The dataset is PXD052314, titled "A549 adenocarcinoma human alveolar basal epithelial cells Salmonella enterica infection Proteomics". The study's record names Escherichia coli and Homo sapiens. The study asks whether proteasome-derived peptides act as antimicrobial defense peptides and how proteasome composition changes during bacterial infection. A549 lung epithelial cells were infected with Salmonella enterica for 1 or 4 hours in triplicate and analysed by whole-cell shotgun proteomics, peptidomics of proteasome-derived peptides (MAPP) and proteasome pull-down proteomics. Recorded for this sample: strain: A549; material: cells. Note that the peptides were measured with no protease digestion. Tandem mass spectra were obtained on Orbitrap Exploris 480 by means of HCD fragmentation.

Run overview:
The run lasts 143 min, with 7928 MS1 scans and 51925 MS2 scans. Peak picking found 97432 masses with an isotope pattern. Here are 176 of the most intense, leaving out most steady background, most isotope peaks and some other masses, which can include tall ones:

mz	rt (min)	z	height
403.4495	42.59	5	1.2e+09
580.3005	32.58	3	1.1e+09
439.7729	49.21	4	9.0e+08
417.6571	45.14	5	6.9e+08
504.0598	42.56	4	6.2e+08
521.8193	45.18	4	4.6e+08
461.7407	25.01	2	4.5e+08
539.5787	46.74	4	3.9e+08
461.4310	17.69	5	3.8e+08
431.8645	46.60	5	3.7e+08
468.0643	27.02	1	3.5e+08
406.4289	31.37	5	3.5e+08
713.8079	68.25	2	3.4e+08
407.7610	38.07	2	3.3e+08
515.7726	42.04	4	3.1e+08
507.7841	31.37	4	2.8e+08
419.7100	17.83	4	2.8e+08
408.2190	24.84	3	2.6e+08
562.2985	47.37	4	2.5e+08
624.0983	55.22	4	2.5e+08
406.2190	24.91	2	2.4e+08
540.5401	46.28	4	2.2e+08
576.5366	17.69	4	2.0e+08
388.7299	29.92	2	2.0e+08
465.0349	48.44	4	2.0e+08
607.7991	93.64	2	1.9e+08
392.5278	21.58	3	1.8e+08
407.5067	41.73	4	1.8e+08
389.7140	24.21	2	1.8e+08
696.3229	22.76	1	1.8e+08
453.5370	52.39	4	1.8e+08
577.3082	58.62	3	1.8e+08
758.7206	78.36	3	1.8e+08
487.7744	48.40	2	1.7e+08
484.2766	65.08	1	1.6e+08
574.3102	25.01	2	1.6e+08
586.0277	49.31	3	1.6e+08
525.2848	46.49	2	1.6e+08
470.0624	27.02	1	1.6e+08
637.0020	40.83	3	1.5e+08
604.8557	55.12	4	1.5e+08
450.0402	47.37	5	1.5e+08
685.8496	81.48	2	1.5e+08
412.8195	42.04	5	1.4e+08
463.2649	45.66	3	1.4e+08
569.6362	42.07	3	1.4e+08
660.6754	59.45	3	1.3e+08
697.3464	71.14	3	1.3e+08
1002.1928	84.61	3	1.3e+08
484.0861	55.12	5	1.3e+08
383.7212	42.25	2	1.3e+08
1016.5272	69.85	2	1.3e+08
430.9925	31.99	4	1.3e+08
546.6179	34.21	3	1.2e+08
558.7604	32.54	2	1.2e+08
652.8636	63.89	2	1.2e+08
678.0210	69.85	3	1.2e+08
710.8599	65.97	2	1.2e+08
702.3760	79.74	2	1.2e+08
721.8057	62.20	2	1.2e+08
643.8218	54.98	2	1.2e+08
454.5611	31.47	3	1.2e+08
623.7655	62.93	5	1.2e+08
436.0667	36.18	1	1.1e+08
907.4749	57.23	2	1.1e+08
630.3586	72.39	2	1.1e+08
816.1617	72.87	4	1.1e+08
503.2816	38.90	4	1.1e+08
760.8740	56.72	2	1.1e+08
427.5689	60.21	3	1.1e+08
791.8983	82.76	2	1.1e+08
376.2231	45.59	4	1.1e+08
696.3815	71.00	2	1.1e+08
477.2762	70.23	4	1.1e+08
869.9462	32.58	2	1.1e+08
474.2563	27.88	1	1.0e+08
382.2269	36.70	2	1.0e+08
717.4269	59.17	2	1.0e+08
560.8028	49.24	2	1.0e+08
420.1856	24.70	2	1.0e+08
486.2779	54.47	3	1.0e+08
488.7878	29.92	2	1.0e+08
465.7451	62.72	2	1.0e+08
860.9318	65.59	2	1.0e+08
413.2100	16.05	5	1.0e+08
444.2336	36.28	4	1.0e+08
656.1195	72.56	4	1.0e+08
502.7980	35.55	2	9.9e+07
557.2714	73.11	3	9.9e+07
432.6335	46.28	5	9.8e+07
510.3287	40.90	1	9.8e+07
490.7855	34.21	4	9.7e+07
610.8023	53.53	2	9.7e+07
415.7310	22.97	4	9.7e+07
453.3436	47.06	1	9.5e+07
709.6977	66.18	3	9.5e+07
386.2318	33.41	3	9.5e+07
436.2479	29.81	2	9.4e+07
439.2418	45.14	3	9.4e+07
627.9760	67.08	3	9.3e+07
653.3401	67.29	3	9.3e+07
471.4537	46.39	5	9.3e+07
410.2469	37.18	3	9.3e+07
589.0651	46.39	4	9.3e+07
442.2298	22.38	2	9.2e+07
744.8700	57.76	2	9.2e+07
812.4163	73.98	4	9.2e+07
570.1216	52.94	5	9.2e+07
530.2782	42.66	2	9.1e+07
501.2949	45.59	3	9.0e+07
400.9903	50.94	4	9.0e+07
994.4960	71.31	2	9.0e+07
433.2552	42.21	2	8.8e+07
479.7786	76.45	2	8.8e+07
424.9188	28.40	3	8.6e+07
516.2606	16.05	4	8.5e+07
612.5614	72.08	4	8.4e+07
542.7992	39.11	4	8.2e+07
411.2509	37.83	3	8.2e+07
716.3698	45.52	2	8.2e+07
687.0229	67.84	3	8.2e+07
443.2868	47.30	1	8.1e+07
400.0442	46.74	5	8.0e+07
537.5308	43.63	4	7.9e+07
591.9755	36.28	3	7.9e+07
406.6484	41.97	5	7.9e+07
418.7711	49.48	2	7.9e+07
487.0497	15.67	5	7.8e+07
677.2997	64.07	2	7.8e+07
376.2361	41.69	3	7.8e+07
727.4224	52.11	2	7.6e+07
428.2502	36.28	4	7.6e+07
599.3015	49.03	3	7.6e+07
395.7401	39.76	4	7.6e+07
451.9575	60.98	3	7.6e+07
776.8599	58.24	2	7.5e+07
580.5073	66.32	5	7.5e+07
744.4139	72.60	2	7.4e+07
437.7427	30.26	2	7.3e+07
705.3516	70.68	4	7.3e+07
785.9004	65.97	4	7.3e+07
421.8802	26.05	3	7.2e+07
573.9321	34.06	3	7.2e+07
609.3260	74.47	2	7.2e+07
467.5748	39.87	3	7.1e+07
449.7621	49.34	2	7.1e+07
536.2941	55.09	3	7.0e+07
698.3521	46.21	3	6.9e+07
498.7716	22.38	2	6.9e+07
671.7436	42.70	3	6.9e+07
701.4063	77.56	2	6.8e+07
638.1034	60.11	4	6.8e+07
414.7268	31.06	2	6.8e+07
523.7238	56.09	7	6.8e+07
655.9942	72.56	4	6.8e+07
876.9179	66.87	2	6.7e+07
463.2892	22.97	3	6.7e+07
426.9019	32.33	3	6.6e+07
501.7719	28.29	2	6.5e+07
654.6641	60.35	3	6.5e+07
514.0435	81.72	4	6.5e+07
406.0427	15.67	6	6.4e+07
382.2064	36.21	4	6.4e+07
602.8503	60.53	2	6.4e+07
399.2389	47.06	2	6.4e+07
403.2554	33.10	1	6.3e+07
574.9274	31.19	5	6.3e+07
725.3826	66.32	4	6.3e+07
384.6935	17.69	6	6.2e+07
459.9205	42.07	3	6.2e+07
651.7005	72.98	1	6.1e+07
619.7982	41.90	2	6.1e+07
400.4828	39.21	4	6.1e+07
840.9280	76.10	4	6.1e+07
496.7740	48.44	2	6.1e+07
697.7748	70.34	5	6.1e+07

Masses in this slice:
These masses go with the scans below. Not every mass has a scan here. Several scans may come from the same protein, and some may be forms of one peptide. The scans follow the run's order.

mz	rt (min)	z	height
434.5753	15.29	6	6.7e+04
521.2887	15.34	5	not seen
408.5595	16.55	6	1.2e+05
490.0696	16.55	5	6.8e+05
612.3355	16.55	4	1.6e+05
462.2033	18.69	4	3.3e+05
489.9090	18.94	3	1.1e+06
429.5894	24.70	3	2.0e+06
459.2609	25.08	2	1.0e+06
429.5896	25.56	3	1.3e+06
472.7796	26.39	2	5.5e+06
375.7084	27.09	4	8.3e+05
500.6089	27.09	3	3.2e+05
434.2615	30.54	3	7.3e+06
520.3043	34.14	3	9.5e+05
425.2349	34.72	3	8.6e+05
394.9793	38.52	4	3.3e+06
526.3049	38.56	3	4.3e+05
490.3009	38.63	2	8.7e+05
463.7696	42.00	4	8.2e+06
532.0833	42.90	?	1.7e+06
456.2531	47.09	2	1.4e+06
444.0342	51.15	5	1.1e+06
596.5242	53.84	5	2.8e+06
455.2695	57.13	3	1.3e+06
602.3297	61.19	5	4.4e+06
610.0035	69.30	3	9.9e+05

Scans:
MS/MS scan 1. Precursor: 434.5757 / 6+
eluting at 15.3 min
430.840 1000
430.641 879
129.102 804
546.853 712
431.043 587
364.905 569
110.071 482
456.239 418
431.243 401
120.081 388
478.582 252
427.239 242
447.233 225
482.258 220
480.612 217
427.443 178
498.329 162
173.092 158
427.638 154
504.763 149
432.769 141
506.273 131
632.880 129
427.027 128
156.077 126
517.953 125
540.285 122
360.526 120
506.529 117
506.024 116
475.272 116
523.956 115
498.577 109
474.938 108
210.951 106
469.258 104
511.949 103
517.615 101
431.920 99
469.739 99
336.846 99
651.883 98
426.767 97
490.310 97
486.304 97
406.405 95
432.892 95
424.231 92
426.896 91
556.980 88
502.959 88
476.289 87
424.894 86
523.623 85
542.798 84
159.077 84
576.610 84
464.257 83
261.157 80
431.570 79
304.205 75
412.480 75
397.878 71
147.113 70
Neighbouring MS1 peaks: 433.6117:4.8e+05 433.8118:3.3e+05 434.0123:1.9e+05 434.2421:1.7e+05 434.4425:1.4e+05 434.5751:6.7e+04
Peak identities:
546.853 → y9^2
364.905 → y9^3
456.239 → b7^2
447.233 → b7-H2O^2
498.329 → y8^2
504.763 → b8^2
632.880 → y11^2
540.285 → b9^2
360.526 → b9^3
336.846 → b8^3
486.304 → y4
431.570 → parent-H2O^6
Match: RRPKEEDPATGTGDPPRKKPTRL
Conf.: probable
Could also be: none close

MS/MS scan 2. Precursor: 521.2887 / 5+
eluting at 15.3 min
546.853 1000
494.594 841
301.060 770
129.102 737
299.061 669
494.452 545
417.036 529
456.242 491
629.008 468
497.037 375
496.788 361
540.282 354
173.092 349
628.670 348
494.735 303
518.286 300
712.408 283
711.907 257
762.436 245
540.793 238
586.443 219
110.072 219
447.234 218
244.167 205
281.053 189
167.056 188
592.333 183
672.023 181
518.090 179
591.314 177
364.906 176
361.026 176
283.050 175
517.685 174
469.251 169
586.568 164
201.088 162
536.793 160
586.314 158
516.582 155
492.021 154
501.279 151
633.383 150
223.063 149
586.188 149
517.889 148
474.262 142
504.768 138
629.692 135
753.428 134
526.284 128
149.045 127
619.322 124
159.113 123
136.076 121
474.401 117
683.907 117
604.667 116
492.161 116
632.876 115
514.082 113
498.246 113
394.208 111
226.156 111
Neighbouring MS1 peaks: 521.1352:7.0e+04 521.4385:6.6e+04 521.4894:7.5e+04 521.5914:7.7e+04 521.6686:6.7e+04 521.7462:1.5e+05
Same neutral mass as scan 1, at another charge and at about the same time. The peaks in common include that scan's b7^2, b8^2, b9^2, y9^2, y9^3 and y11^2.
Peak identities:
546.853 → y9^2
456.242 → b7^2
540.282 → b9^2
518.286 → parent-NH3^5+2i
712.408 → y13^2+i
711.907 → y13^2
762.436 → y14^2
447.234 → b7-H2O^2
518.090 → parent-NH3^5+i
364.906 → y9^3
517.685 → parent-H2O^5
633.383 → y11^2+i
517.889 → parent-NH3^5
504.768 → b8^2
753.428 → y14-H2O^2
619.322 → b11^2
632.876 → y11^2
394.208 → b10^3
Match: RRPKEEDPATGTGDPPRKKPTRL
Conf.: probable
Could also be: none close

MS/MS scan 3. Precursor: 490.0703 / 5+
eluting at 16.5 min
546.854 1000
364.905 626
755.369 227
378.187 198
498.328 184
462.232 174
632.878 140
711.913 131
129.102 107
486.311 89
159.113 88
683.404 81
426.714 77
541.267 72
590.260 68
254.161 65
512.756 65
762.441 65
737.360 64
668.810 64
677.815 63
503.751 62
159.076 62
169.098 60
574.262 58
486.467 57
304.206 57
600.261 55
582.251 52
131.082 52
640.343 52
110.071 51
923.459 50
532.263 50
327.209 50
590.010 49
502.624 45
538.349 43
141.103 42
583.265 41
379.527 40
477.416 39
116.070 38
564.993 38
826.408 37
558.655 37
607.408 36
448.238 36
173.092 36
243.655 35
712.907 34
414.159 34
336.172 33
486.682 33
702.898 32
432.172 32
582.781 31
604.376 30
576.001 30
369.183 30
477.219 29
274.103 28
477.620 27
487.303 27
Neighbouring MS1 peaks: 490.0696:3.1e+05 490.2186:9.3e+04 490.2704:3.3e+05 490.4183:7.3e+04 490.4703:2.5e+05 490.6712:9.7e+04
Against scan 2, the neutral mass is about 156.09 Da lighter. The peaks in common include that scan's y9^2, y9^3, y11^2, y13^2 and y14^2. Shifted by that mass, divided by the ion's charge: scan 2's b7^2 to 378.187 (b6^2 here), b8^2 to 426.714 (b7^2 here), b9^2 to 462.232 (b8^2 here), b11^2 to 541.267 (b10^2 here).
Peak identities:
546.854 → y9^2
364.905 → y9^3
755.369 → b6
378.187 → b6^2
498.328 → y8^2
462.232 → b8^2
632.878 → y11^2
711.913 → y13^2
683.404 → y12^2
426.714 → b7^2
541.267 → b10^2
254.161 → b2
512.756 → b9^2
762.441 → y14^2
737.360 → b6-H2O
668.810 → b13-H2O^2
677.815 → b13^2
503.751 → b9-H2O^2
159.076 → int TG
169.098 → int PA
486.467 → parent-H2O^5
131.082 → int TG-CO
640.343 → b5
923.459 → b8
532.263 → b10-H2O^2
141.103 → int PA-CO
607.408 → int PPRKK
173.092 → int AT
243.655 → y4^2
582.781 → b11-H2O^2
369.183 → b6-H2O^2
274.103 → int TGD
Match: RPKEEDPATGTGDPPRKKPTRL
Conf.: confident
Could also be: none close

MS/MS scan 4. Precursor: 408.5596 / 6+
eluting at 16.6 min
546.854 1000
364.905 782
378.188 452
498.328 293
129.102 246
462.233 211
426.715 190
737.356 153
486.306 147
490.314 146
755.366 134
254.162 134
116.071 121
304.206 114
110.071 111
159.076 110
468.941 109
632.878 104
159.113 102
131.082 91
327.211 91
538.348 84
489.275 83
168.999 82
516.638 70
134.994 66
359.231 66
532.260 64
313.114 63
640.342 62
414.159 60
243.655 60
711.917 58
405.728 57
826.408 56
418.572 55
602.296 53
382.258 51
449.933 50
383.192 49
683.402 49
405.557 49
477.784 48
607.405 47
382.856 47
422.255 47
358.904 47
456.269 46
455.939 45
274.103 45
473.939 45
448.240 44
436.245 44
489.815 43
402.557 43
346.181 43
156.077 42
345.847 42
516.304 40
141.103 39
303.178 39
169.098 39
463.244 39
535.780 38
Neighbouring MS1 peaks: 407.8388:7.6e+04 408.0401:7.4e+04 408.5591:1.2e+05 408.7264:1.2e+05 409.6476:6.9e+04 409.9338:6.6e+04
The same neutral mass as scan 3, at another charge and at about the same time. The peaks in common include that scan's b8^2, y4^2, y8^2, y9^2, y9^3, y11^2, y12^2 and y13^2.
Peak identities:
546.854 → y9^2
364.905 → y9^3
378.188 → b6^2
498.328 → y8^2
462.233 → b8^2
426.715 → b7^2
737.356 → b6-H2O
486.306 → y4
755.366 → b6
254.162 → b2
159.076 → int TG
632.878 → y11^2
131.082 → int TG-CO
532.260 → b10-H2O^2
640.342 → b5
243.655 → y4^2
711.917 → y13^2
405.728 → parent-H2O^6+i
382.258 → b3
683.402 → y12^2
405.557 → parent-H2O^6
607.405 → int PPRKK
422.255 → y11^3
455.939 → y12^3
274.103 → int TGD
489.815 → y8-NH3^2
141.103 → int PA-CO
169.098 → int PA
Match: RPKEEDPATGTGDPPRKKPTRL
Conf.: confident
Could also be: none close

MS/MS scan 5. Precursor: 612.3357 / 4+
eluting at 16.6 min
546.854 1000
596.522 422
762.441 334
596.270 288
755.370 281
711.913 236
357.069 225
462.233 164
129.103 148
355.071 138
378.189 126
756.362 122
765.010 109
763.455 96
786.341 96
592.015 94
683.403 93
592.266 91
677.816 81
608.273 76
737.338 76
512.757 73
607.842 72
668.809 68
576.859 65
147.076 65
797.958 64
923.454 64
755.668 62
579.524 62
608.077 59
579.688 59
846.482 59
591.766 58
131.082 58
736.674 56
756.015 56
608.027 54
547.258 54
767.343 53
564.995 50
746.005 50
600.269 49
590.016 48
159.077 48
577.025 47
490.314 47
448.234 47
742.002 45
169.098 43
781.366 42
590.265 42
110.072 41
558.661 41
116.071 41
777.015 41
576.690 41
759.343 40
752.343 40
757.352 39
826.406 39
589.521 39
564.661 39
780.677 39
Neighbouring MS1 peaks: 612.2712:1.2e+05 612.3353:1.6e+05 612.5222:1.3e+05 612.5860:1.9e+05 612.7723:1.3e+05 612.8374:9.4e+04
The same neutral mass as scan 4, at another charge and at about the same time. Shared peaks include that scan's b6, b6^2, b8^2, y9^2, y12^2 and y13^2.
Peak identities:
546.854 → y9^2
762.441 → y14^2
755.370 → b6
711.913 → y13^2
462.233 → b8^2
378.189 → b6^2
683.403 → y12^2
677.816 → b13^2
512.757 → b9^2
668.809 → b13-H2O^2
797.958 → y15^2
923.454 → b8
608.077 → parent-NH3^4
846.482 → y16^2
131.082 → int TG-CO
564.995 → y16^3+i
159.077 → int TG
169.098 → int PA
564.661 → y16^3
Match: RPKEEDPATGTGDPPRKKPTRL
Conf.: probable
Could also be: none close

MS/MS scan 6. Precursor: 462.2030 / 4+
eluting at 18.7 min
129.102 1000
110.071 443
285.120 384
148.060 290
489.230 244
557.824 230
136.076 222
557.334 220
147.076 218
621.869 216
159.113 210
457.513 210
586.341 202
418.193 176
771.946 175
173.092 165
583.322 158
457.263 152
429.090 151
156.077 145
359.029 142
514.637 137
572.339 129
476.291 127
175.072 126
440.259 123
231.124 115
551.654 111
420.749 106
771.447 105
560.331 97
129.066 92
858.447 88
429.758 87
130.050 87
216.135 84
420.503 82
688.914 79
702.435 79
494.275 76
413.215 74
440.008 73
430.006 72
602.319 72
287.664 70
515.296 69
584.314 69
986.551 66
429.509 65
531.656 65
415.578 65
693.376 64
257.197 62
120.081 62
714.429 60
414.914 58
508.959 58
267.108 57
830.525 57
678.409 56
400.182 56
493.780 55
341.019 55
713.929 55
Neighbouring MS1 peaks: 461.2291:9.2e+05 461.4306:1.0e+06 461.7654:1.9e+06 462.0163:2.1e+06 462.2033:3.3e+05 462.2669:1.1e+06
Peak identities: none made
Match: no peptide assigned
Some peaks fit a peptide that may have been co-isolated: SSKDAIKKKFQGIKHE/4 at m/z 461.77, with y1 148.060, b2 175.072, y2 285.120, y3 413.215, b4 418.193, b5 489.230, y5 583.322, b6 602.319, y7 858.447

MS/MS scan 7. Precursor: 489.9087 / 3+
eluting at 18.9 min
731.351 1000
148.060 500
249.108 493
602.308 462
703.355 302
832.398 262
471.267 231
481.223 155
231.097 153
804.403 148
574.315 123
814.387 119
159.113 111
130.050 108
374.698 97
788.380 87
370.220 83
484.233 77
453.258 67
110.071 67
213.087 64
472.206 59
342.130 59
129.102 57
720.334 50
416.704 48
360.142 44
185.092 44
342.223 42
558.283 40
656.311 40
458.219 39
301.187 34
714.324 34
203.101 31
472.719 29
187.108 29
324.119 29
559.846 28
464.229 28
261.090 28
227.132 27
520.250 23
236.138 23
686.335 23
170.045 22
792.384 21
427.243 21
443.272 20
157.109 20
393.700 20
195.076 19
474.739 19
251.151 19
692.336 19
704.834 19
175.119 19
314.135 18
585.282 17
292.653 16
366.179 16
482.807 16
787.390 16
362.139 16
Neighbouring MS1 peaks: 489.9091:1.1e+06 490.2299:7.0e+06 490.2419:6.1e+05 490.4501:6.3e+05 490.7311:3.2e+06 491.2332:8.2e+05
Peak identities:
374.698 → y6^2
484.233 → parent-NH3^3
720.334 → b6
656.311 → y11^2
464.229 → y4
520.250 → b4
157.109 → y1-H2O
474.739 → y8^2
692.336 → a6
175.119 → y1
Match: RFSEAEQRCVSR
Conf.: probable
Could also be: none close

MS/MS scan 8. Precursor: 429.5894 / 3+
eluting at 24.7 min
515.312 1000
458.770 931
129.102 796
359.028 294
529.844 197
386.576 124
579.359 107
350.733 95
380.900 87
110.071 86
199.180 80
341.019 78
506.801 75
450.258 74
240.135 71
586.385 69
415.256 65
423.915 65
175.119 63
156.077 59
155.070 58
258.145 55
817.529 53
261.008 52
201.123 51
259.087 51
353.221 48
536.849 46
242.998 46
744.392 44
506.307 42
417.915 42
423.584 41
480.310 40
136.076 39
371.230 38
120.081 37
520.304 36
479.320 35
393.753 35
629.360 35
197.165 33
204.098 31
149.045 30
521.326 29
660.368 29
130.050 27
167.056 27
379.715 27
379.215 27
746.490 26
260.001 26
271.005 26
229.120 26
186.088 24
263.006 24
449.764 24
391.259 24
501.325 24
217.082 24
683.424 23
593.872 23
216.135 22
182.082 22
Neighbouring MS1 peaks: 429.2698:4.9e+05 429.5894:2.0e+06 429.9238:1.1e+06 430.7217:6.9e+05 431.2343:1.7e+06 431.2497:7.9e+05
Peak identities:
515.312 → y9^2
458.770 → y8^2
386.576 → y10^3
579.359 → y10^2
350.733 → y6^2
506.801 → y9-NH3^2
450.258 → y8-NH3^2
240.135 → b2-H2O
415.256 → y7^2
423.915 → parent-NH3^3
175.119 → y1
258.145 → b2
201.123 → int IS
353.221 → b3-H2O
506.307 → y9-H2O^2
423.584 → parent-H2O^3
371.230 → b3
130.050 → b1
449.764 → y8-H2O^2
217.082 → int SE
Match: (ac)-SKISEAVKRAR
Conf.: confident
Could also be: none close

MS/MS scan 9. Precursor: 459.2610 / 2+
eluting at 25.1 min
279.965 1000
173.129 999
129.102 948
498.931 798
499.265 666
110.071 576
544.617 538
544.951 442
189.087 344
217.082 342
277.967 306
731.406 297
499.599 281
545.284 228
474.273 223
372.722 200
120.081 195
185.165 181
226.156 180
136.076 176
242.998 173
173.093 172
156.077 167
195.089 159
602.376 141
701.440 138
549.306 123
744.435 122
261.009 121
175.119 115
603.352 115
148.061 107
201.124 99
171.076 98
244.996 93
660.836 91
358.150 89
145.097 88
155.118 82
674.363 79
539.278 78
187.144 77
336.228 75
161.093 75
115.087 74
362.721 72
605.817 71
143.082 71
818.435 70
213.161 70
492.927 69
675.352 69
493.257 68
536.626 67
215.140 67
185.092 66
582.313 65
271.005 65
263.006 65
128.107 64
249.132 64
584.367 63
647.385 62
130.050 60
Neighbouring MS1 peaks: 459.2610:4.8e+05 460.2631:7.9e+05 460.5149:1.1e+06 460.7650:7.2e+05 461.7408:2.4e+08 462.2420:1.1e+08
Peak identities:
189.087 → a2
217.082 → b2
474.273 → y4
602.376 → y5
701.440 → y6
Match: SEVKPKMV
Conf.: probable
Could also be: none close

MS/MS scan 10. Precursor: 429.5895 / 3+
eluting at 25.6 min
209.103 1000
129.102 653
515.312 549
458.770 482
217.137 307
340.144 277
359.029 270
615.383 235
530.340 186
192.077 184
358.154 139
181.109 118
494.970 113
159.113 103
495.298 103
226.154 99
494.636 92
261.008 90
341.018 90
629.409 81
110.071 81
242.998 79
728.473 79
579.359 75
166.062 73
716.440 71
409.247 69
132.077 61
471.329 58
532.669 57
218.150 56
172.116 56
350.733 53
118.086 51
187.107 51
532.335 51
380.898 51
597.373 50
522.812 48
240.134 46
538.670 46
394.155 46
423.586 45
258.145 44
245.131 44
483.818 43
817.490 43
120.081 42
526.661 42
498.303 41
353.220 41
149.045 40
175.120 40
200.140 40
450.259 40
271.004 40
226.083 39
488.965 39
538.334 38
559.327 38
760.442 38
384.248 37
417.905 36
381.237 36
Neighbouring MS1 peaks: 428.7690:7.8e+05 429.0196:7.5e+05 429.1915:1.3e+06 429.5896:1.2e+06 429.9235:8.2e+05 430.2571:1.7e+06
Same precursor as scan 8. The peaks in common include that scan's b2, y1, y6^2, y8^2, y9^2 and y10^2.
Peak identities:
515.312 → y9^2
458.770 → y8^2
579.359 → y10^2
350.733 → y6^2
240.134 → b2-H2O
423.586 → parent-H2O^3
258.145 → b2
353.220 → b3-H2O
175.120 → y1
450.259 → y8-NH3^2
384.248 → y3-H2O
Match: (ac)-SKISEAVKRAR
Conf.: confident
Could also be: none close

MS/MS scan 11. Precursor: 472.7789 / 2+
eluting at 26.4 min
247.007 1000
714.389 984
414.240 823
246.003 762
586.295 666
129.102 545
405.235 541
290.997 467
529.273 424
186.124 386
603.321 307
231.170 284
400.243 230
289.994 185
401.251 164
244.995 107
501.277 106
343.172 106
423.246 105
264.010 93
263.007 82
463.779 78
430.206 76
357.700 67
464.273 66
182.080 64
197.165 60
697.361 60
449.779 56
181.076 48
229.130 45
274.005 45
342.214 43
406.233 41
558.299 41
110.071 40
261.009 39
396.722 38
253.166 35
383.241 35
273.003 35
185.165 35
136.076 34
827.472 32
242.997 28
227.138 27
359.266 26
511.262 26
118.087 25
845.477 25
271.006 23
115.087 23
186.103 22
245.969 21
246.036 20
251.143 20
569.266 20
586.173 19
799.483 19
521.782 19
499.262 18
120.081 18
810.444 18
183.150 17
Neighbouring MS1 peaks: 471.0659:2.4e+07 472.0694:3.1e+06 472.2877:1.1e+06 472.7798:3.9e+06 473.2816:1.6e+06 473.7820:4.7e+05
Peak identities:
714.389 → b7
414.240 → b8^2
586.295 → b6
405.235 → b8-H2O^2
529.273 → b5
186.124 → int GK
231.170 → y2
501.277 → a5
343.172 → b3
463.779 → parent-H2O^2
430.206 → b4
357.700 → b7^2
697.361 → b7-NH3
558.299 → a6
827.472 → b8
359.266 → y3
511.262 → b5-H2O
118.087 → y1
569.266 → b6-NH3
799.483 → a8
810.444 → b8-NH3
Match: RADSVGKLV
Conf.: confident
Could also be: none close

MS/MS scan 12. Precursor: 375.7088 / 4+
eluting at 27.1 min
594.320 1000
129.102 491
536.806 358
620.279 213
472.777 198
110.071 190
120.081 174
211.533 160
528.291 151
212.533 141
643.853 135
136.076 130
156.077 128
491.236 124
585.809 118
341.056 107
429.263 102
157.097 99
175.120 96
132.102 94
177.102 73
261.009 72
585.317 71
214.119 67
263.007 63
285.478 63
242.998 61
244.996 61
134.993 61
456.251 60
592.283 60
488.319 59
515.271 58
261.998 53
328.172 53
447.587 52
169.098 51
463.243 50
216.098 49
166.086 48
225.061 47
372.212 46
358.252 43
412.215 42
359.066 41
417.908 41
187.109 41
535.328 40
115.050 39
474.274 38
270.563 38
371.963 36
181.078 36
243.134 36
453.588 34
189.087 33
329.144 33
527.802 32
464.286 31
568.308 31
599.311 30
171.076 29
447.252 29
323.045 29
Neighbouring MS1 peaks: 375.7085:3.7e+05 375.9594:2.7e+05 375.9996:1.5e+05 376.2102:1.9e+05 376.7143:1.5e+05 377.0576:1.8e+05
Peak identities:
594.320 → y10^2
129.102 → a2
536.806 → y9^2
472.777 → y8^2
528.291 → y9-NH3^2
643.853 → y11^2
585.809 → y10-NH3^2
429.263 → y7^2
157.097 → b2
175.120 → y1
585.317 → y10-H2O^2
214.119 → b3
216.098 → int QS
115.050 → int GG
329.144 → int GGVD
527.802 → y9-H2O^2
Match: VGGVDQSPRGMKIR
Conf.: confident
Could also be: none close

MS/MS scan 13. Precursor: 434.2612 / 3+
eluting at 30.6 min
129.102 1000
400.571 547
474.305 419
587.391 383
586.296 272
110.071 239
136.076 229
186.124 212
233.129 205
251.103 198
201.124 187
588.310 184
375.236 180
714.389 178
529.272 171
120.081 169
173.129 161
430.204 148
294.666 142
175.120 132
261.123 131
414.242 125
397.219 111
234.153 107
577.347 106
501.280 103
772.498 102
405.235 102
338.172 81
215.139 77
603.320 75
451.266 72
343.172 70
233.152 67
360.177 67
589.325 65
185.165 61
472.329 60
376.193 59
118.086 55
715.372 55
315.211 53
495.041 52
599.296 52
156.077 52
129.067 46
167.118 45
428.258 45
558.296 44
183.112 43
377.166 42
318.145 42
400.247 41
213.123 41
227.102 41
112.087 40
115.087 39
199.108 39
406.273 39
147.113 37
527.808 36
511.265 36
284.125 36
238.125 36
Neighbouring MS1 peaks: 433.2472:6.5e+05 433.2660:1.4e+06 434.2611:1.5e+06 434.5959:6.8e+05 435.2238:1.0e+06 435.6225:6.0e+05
Against scan 11, the neutral mass is about 356.22 Da heavier. Recurring here: scan 11's b3, b4, b5, b6, b7 and b8^2. Shifted by that mass: scan 11's y1 to 474.305 (y4 here), y2 to 587.391 (y5 here).
Peak identities:
474.305 → y4
587.391 → y5
586.296 → b6
375.236 → y3
714.389 → b7
529.272 → b5
430.204 → b4
175.120 → y1
414.242 → b8^2
501.280 → a5
772.498 → y7
405.235 → b8-H2O^2
343.172 → b3
428.258 → parent-H2O^3
112.087 → imm(R-NH3)
511.265 → b5-H2O
Match: RADSVGKLVTVR
Conf.: confident
Could also be: none close

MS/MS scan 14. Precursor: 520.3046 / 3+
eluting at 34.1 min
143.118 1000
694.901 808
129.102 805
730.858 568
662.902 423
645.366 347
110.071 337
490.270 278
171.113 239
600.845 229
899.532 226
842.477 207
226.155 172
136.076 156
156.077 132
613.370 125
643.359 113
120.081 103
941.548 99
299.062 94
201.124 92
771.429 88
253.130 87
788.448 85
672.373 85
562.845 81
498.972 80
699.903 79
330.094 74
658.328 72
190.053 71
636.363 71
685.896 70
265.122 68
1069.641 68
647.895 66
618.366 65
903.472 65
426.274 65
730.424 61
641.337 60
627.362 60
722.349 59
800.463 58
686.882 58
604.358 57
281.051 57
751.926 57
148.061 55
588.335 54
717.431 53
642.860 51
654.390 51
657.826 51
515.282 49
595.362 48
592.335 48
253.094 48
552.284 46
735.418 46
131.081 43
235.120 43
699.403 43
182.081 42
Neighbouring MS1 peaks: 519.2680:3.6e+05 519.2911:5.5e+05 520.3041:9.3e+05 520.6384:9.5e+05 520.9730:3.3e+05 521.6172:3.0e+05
Peak identities:
143.118 → a2
694.901 → y12^2
662.902 → y12-CH4SO^2
645.366 → y11^2
490.270 → y4
171.113 → b2
842.477 → b8
613.370 → y11-CH4SO^2
941.548 → b9
201.124 → y2-CH4SO
498.972 → parent-CH4SO^3
636.363 → y11-H2O^2
685.896 → y12-H2O^2
265.122 → y2
1069.641 → b10
647.895 → b12^2
618.366 → y5
426.274 → y4-CH4SO
717.431 → y6
Match: GIVTRVSEVKPKM(ox)V
Conf.: probable
Could also be: none close

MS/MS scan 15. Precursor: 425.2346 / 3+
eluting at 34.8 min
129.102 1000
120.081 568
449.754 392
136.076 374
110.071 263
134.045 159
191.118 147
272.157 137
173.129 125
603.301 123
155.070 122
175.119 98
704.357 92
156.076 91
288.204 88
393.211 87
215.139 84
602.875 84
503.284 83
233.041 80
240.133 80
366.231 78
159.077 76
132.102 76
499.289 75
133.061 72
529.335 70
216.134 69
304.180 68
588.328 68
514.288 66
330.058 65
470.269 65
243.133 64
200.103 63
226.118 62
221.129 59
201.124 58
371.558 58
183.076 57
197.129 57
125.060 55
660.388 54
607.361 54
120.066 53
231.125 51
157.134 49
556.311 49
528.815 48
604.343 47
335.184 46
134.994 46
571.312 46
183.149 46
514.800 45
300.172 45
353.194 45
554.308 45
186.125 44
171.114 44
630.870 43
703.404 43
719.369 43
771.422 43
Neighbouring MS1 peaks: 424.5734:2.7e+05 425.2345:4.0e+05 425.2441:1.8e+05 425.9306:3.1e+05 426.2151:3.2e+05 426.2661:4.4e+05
Peak identities:
120.081 → imm(F)
110.071 → imm(H)
134.045 → y1
503.284 → y4
216.134 → b2
514.288 → b9^2
335.184 → b3-H2O
300.172 → y5-NH3^2
353.194 → b3
703.404 → y6
771.422 → b7
Match: SKHAFSLKQLD
Conf.: confident
Could also be: none close

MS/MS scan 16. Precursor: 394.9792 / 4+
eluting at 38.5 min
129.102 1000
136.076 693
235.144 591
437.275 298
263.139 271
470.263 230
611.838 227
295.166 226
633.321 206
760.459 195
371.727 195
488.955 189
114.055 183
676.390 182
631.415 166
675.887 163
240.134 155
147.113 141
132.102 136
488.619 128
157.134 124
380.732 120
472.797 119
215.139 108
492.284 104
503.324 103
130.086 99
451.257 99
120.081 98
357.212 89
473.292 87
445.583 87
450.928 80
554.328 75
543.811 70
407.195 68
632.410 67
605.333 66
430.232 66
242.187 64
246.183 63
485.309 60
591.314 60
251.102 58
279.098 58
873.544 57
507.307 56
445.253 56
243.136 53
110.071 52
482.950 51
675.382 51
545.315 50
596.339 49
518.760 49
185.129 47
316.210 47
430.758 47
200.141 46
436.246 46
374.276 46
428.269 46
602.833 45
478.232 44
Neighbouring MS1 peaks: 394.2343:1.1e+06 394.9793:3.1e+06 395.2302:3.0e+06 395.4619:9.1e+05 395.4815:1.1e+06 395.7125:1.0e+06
Peak identities:
129.102 → y1-H2O
136.076 → imm(Y)
437.275 → y7^2
470.263 → b4
611.838 → y10^2
633.321 → b5
760.459 → y6
371.727 → y6-H2O^2
488.955 → y12^3+i
114.055 → b1
676.390 → y11^2+i
631.415 → y5
675.887 → y11^2
147.113 → y1
488.619 → y12^3
157.134 → int AL-CO
380.732 → y6^2
472.797 → y8^2
215.139 → int LE-CO
503.324 → y4
130.086 → y1-NH3
357.212 → int LKD
450.928 → y11^3
554.328 → y9^2
407.195 → int KDY
605.333 → a5
242.187 → int LK
246.183 → y2
485.309 → y4-H2O
251.102 → int DY-CO
279.098 → int DY
873.544 → y7
243.136 → int LE
545.315 → y9-H2O^2
185.129 → int AL
316.210 → y5^2
374.276 → y3
428.269 → y7-H2O^2
602.833 → y10-H2O^2
478.232 → int KDYA
Match: (ac)-ALKDYALEKEKVK
Conf.: confident
Could also be: none close

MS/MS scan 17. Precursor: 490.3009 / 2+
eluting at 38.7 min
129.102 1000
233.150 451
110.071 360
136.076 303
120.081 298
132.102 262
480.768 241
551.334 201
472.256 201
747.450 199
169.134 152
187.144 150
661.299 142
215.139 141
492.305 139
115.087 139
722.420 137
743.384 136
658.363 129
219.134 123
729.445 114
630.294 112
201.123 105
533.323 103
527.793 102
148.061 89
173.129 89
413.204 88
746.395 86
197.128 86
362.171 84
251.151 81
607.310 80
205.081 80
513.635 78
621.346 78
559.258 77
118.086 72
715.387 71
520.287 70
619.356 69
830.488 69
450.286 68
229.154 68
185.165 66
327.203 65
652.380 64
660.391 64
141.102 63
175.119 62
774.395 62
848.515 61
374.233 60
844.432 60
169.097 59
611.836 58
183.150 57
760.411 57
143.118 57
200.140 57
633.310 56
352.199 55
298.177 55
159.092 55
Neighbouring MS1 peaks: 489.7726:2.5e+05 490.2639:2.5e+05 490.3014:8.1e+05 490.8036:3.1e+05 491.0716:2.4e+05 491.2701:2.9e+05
Peak identities:
233.150 → y2
110.071 → imm(H)
132.102 → y1
551.334 → b5
747.450 → b7
215.139 → y2-H2O
729.445 → b7-H2O
533.323 → b5-H2O
830.488 → b8-H2O
450.286 → b4
848.515 → b8
374.233 → b7^2
200.140 → b2
352.199 → int HLT
298.177 → int TPV
Match: AKHLTPVTL
Conf.: confident
Could also be: none close

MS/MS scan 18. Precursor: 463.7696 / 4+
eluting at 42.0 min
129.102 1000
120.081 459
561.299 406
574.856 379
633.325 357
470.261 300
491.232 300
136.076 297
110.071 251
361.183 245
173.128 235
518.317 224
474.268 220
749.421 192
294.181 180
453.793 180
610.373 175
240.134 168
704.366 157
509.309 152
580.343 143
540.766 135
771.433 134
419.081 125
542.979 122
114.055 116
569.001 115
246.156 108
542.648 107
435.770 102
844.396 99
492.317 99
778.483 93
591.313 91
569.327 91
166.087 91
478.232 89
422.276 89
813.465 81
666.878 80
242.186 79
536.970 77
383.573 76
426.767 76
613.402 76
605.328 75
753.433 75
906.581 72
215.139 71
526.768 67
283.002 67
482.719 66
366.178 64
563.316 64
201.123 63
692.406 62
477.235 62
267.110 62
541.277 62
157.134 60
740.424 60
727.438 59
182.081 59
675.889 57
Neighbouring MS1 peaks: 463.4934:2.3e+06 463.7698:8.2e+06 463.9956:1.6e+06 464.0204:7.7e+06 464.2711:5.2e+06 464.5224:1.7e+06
Compared with scan 16, this peptide measures about 275.16 Da heavier. Shared peaks include scan 16's b1, b4 and b5. Shifted by that mass, divided by the ion's charge: scan 16's y1 to 422.276 (y3 here), y4 to 778.483 (y6 here), y5 to 906.581 (y7 here), y5^2 to 453.793 (y7^2 here), y6^2 to 518.317 (y8^2 here).
Peak identities:
120.081 → imm(F)
574.856 → y9^2
633.325 → b5
470.261 → b4
136.076 → imm(Y)
518.317 → y8^2
749.421 → y12^2
294.181 → y2
453.793 → y7^2
610.373 → y10^2
704.366 → b6
509.309 → y8-H2O^2
580.343 → y14^3
771.433 → b13-NH3^2
542.979 → y13^3+i
114.055 → b1
542.648 → y13^3
778.483 → y6
166.087 → y1
478.232 → int KDYA
422.276 → y3
813.465 → y13^2
242.186 → int LK
383.573 → y9^3
605.328 → a5
906.581 → y7
477.235 → int YALE
Match: (ac)-ALKDYALEKEKVKKF
Conf.: confident
Could also be: none close
Probable second peptide in the scan: KNMQNVEHVPLSLDRA/4 at m/z 463.49, with y2 246.156, y3 361.183, y4 474.268, y5 561.299, b7 844.396

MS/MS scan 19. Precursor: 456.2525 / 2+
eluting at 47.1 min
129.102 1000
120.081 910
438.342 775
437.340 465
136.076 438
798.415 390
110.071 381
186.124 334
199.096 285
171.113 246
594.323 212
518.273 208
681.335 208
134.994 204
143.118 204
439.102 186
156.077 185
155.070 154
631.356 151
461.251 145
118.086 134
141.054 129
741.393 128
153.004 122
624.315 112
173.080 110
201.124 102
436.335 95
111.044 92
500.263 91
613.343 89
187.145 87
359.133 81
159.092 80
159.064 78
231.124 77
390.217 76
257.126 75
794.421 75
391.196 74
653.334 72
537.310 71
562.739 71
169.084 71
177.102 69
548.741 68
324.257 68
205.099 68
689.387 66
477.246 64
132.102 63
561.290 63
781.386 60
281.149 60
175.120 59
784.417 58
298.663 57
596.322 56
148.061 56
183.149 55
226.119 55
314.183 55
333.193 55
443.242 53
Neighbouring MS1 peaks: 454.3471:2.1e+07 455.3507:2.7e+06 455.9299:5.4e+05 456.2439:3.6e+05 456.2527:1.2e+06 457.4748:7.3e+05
Peak identities:
120.081 → imm(F)
136.076 → imm(Y)
798.415 → y7
171.113 → b2
594.323 → y5
143.118 → a2
631.356 → b6
461.251 → int FGKQ
118.086 → y1
741.393 → y6
613.343 → b6-H2O
794.421 → b7
391.196 → y7-NH3^2
477.246 → int GKQY
781.386 → y7-NH3
281.149 → y2
314.183 → int GKQ
333.193 → int FGK
Match: LGFGKQYV
Conf.: confident
Could also be: none close

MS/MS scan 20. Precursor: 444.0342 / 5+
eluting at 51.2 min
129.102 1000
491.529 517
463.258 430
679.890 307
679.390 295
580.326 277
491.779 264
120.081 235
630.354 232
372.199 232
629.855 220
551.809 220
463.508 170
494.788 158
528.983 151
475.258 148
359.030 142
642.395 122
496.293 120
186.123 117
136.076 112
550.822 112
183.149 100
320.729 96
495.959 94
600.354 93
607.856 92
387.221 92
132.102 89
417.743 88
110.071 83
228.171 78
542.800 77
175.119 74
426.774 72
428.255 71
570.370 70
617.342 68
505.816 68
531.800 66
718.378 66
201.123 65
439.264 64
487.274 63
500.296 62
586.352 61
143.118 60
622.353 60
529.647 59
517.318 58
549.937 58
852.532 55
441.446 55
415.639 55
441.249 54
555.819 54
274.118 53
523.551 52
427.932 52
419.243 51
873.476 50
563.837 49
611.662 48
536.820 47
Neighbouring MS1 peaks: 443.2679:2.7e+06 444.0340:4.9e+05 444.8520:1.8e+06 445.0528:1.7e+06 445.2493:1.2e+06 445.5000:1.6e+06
Peak identities:
580.326 → y9^2
120.081 → imm(F)
372.199 → b3
475.258 → y7^2
387.221 → y9^3
417.743 → y6^2
175.119 → y1
531.800 → y8^2
718.378 → y11^2
Match: SRQPPSQFEPLDMKLMRR
Conf.: probable
Could also be: none close

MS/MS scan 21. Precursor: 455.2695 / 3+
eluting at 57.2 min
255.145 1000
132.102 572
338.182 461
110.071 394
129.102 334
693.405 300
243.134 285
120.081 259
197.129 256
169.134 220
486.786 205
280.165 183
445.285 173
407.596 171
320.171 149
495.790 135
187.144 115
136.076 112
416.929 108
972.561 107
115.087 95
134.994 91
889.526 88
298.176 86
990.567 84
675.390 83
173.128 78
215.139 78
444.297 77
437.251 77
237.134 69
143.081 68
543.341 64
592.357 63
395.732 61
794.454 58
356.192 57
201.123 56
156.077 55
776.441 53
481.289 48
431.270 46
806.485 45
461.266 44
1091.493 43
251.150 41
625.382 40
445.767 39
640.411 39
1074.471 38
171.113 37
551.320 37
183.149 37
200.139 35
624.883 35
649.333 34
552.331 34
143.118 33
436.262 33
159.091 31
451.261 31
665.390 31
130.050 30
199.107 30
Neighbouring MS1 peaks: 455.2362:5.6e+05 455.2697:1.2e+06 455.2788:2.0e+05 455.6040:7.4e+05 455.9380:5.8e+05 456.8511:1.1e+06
Peak identities:
132.102 → y1
110.071 → imm(H)
693.405 → b7
243.134 → y2-H2O
486.786 → b10-H2O^2
280.165 → int TPV-H2O
495.790 → b10^2
972.561 → b10-H2O
115.087 → a2
889.526 → b9
298.176 → int TPV
990.567 → b10
675.390 → b7-H2O
143.081 → b2
592.357 → b6
395.732 → b8^2
461.266 → b5-H2O
552.331 → b11^2
436.262 → b9-H2O^2
Match: AAAKHLTPVTLEL
Conf.: confident
Could also be: none close

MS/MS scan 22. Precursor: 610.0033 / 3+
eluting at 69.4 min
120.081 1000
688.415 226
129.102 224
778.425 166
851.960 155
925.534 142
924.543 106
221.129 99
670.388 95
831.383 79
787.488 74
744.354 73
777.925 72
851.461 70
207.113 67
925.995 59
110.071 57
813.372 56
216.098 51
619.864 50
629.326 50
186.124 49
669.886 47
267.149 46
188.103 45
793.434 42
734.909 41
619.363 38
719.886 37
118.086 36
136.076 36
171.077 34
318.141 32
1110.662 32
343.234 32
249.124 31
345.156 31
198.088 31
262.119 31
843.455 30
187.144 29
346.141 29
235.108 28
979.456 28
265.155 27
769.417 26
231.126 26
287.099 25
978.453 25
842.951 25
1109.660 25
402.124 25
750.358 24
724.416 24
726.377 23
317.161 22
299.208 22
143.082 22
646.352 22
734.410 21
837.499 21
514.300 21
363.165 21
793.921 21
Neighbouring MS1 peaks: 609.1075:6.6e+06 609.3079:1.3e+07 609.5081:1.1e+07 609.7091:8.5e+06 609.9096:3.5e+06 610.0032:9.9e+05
Peak identities:
110.071 → imm(H)
267.149 → b3-H2O
118.086 → y1
136.076 → imm(Y)
724.416 → y6
837.499 → y7
Match: VQGLLSETYLEAHRIV
Conf.: possible
Could also be: none close

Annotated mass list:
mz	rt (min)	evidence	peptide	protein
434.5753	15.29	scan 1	RRPKEEDPATGTGDPPRKKPTRL	USP5
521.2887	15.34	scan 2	RRPKEEDPATGTGDPPRKKPTRL	USP5
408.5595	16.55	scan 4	RPKEEDPATGTGDPPRKKPTRL	USP5
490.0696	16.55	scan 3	RPKEEDPATGTGDPPRKKPTRL	USP5
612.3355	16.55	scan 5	RPKEEDPATGTGDPPRKKPTRL	USP5
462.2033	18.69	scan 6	unassigned	-
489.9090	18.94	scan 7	RFSEAEQRCVSR	MCM7
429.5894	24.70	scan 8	(ac)-SKISEAVKRAR	ALDH3A1
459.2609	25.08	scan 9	SEVKPKMV	MCM7
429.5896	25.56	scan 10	(ac)-SKISEAVKRAR	ALDH3A1
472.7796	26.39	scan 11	RADSVGKLV	MCM7
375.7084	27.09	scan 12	VGGVDQSPRGMKIR	MCM7
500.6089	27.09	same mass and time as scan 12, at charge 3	VGGVDQSPRGMKIR	MCM7
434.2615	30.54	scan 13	RADSVGKLVTVR	MCM7
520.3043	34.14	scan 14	GIVTRVSEVKPKM(ox)V	MCM7
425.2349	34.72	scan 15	SKHAFSLKQLD	USP5
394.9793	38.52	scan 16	(ac)-ALKDYALEKEKVK	MCM7
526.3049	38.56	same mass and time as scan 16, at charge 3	(ac)-ALKDYALEKEKVK	MCM7
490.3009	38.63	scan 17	AKHLTPVTL	ALDH3A1 (or a close relative)
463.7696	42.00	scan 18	(ac)-ALKDYALEKEKVKKF	MCM7
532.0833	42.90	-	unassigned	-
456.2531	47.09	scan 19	LGFGKQYV	USP5
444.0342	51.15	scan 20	SRQPPSQFEPLDMKLMRR	MCM7
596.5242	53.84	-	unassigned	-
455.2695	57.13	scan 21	AAAKHLTPVTLEL	ALDH3A1 (or a close relative)
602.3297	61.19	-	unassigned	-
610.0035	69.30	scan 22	VQGLLSETYLEAHRIV (only a guess)	MCM7, if the peptide is right

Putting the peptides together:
- Scans 1, 2, 3, 4, 5, 15 and 19: 4 peptides of Ubiquitin carboxyl-terminal hydrolase 5 (USP5, P45974). These scans cover residues 51-58, 77-99 and 177-187 of its 858 residues.
- Scans 7, 9, 11, 12, 13, 14, 16, 18 and 20: 9 peptides of DNA replication licensing factor MCM7 (MCM7, P33993). These scans cover residues 2-16, 153-178, 359-372, 544-561 and 676-687 of its 719 residues. Scan 22 may belong here too.
- Scans 8, 10, 17 and 21: 3 peptides of Aldehyde dehydrogenase, dimeric NADP-preferring (ALDH3A1, P30838). These scans cover residues 2-12 and 199-211 of its 453 residues. 2 of the peptides could also come from a close relative.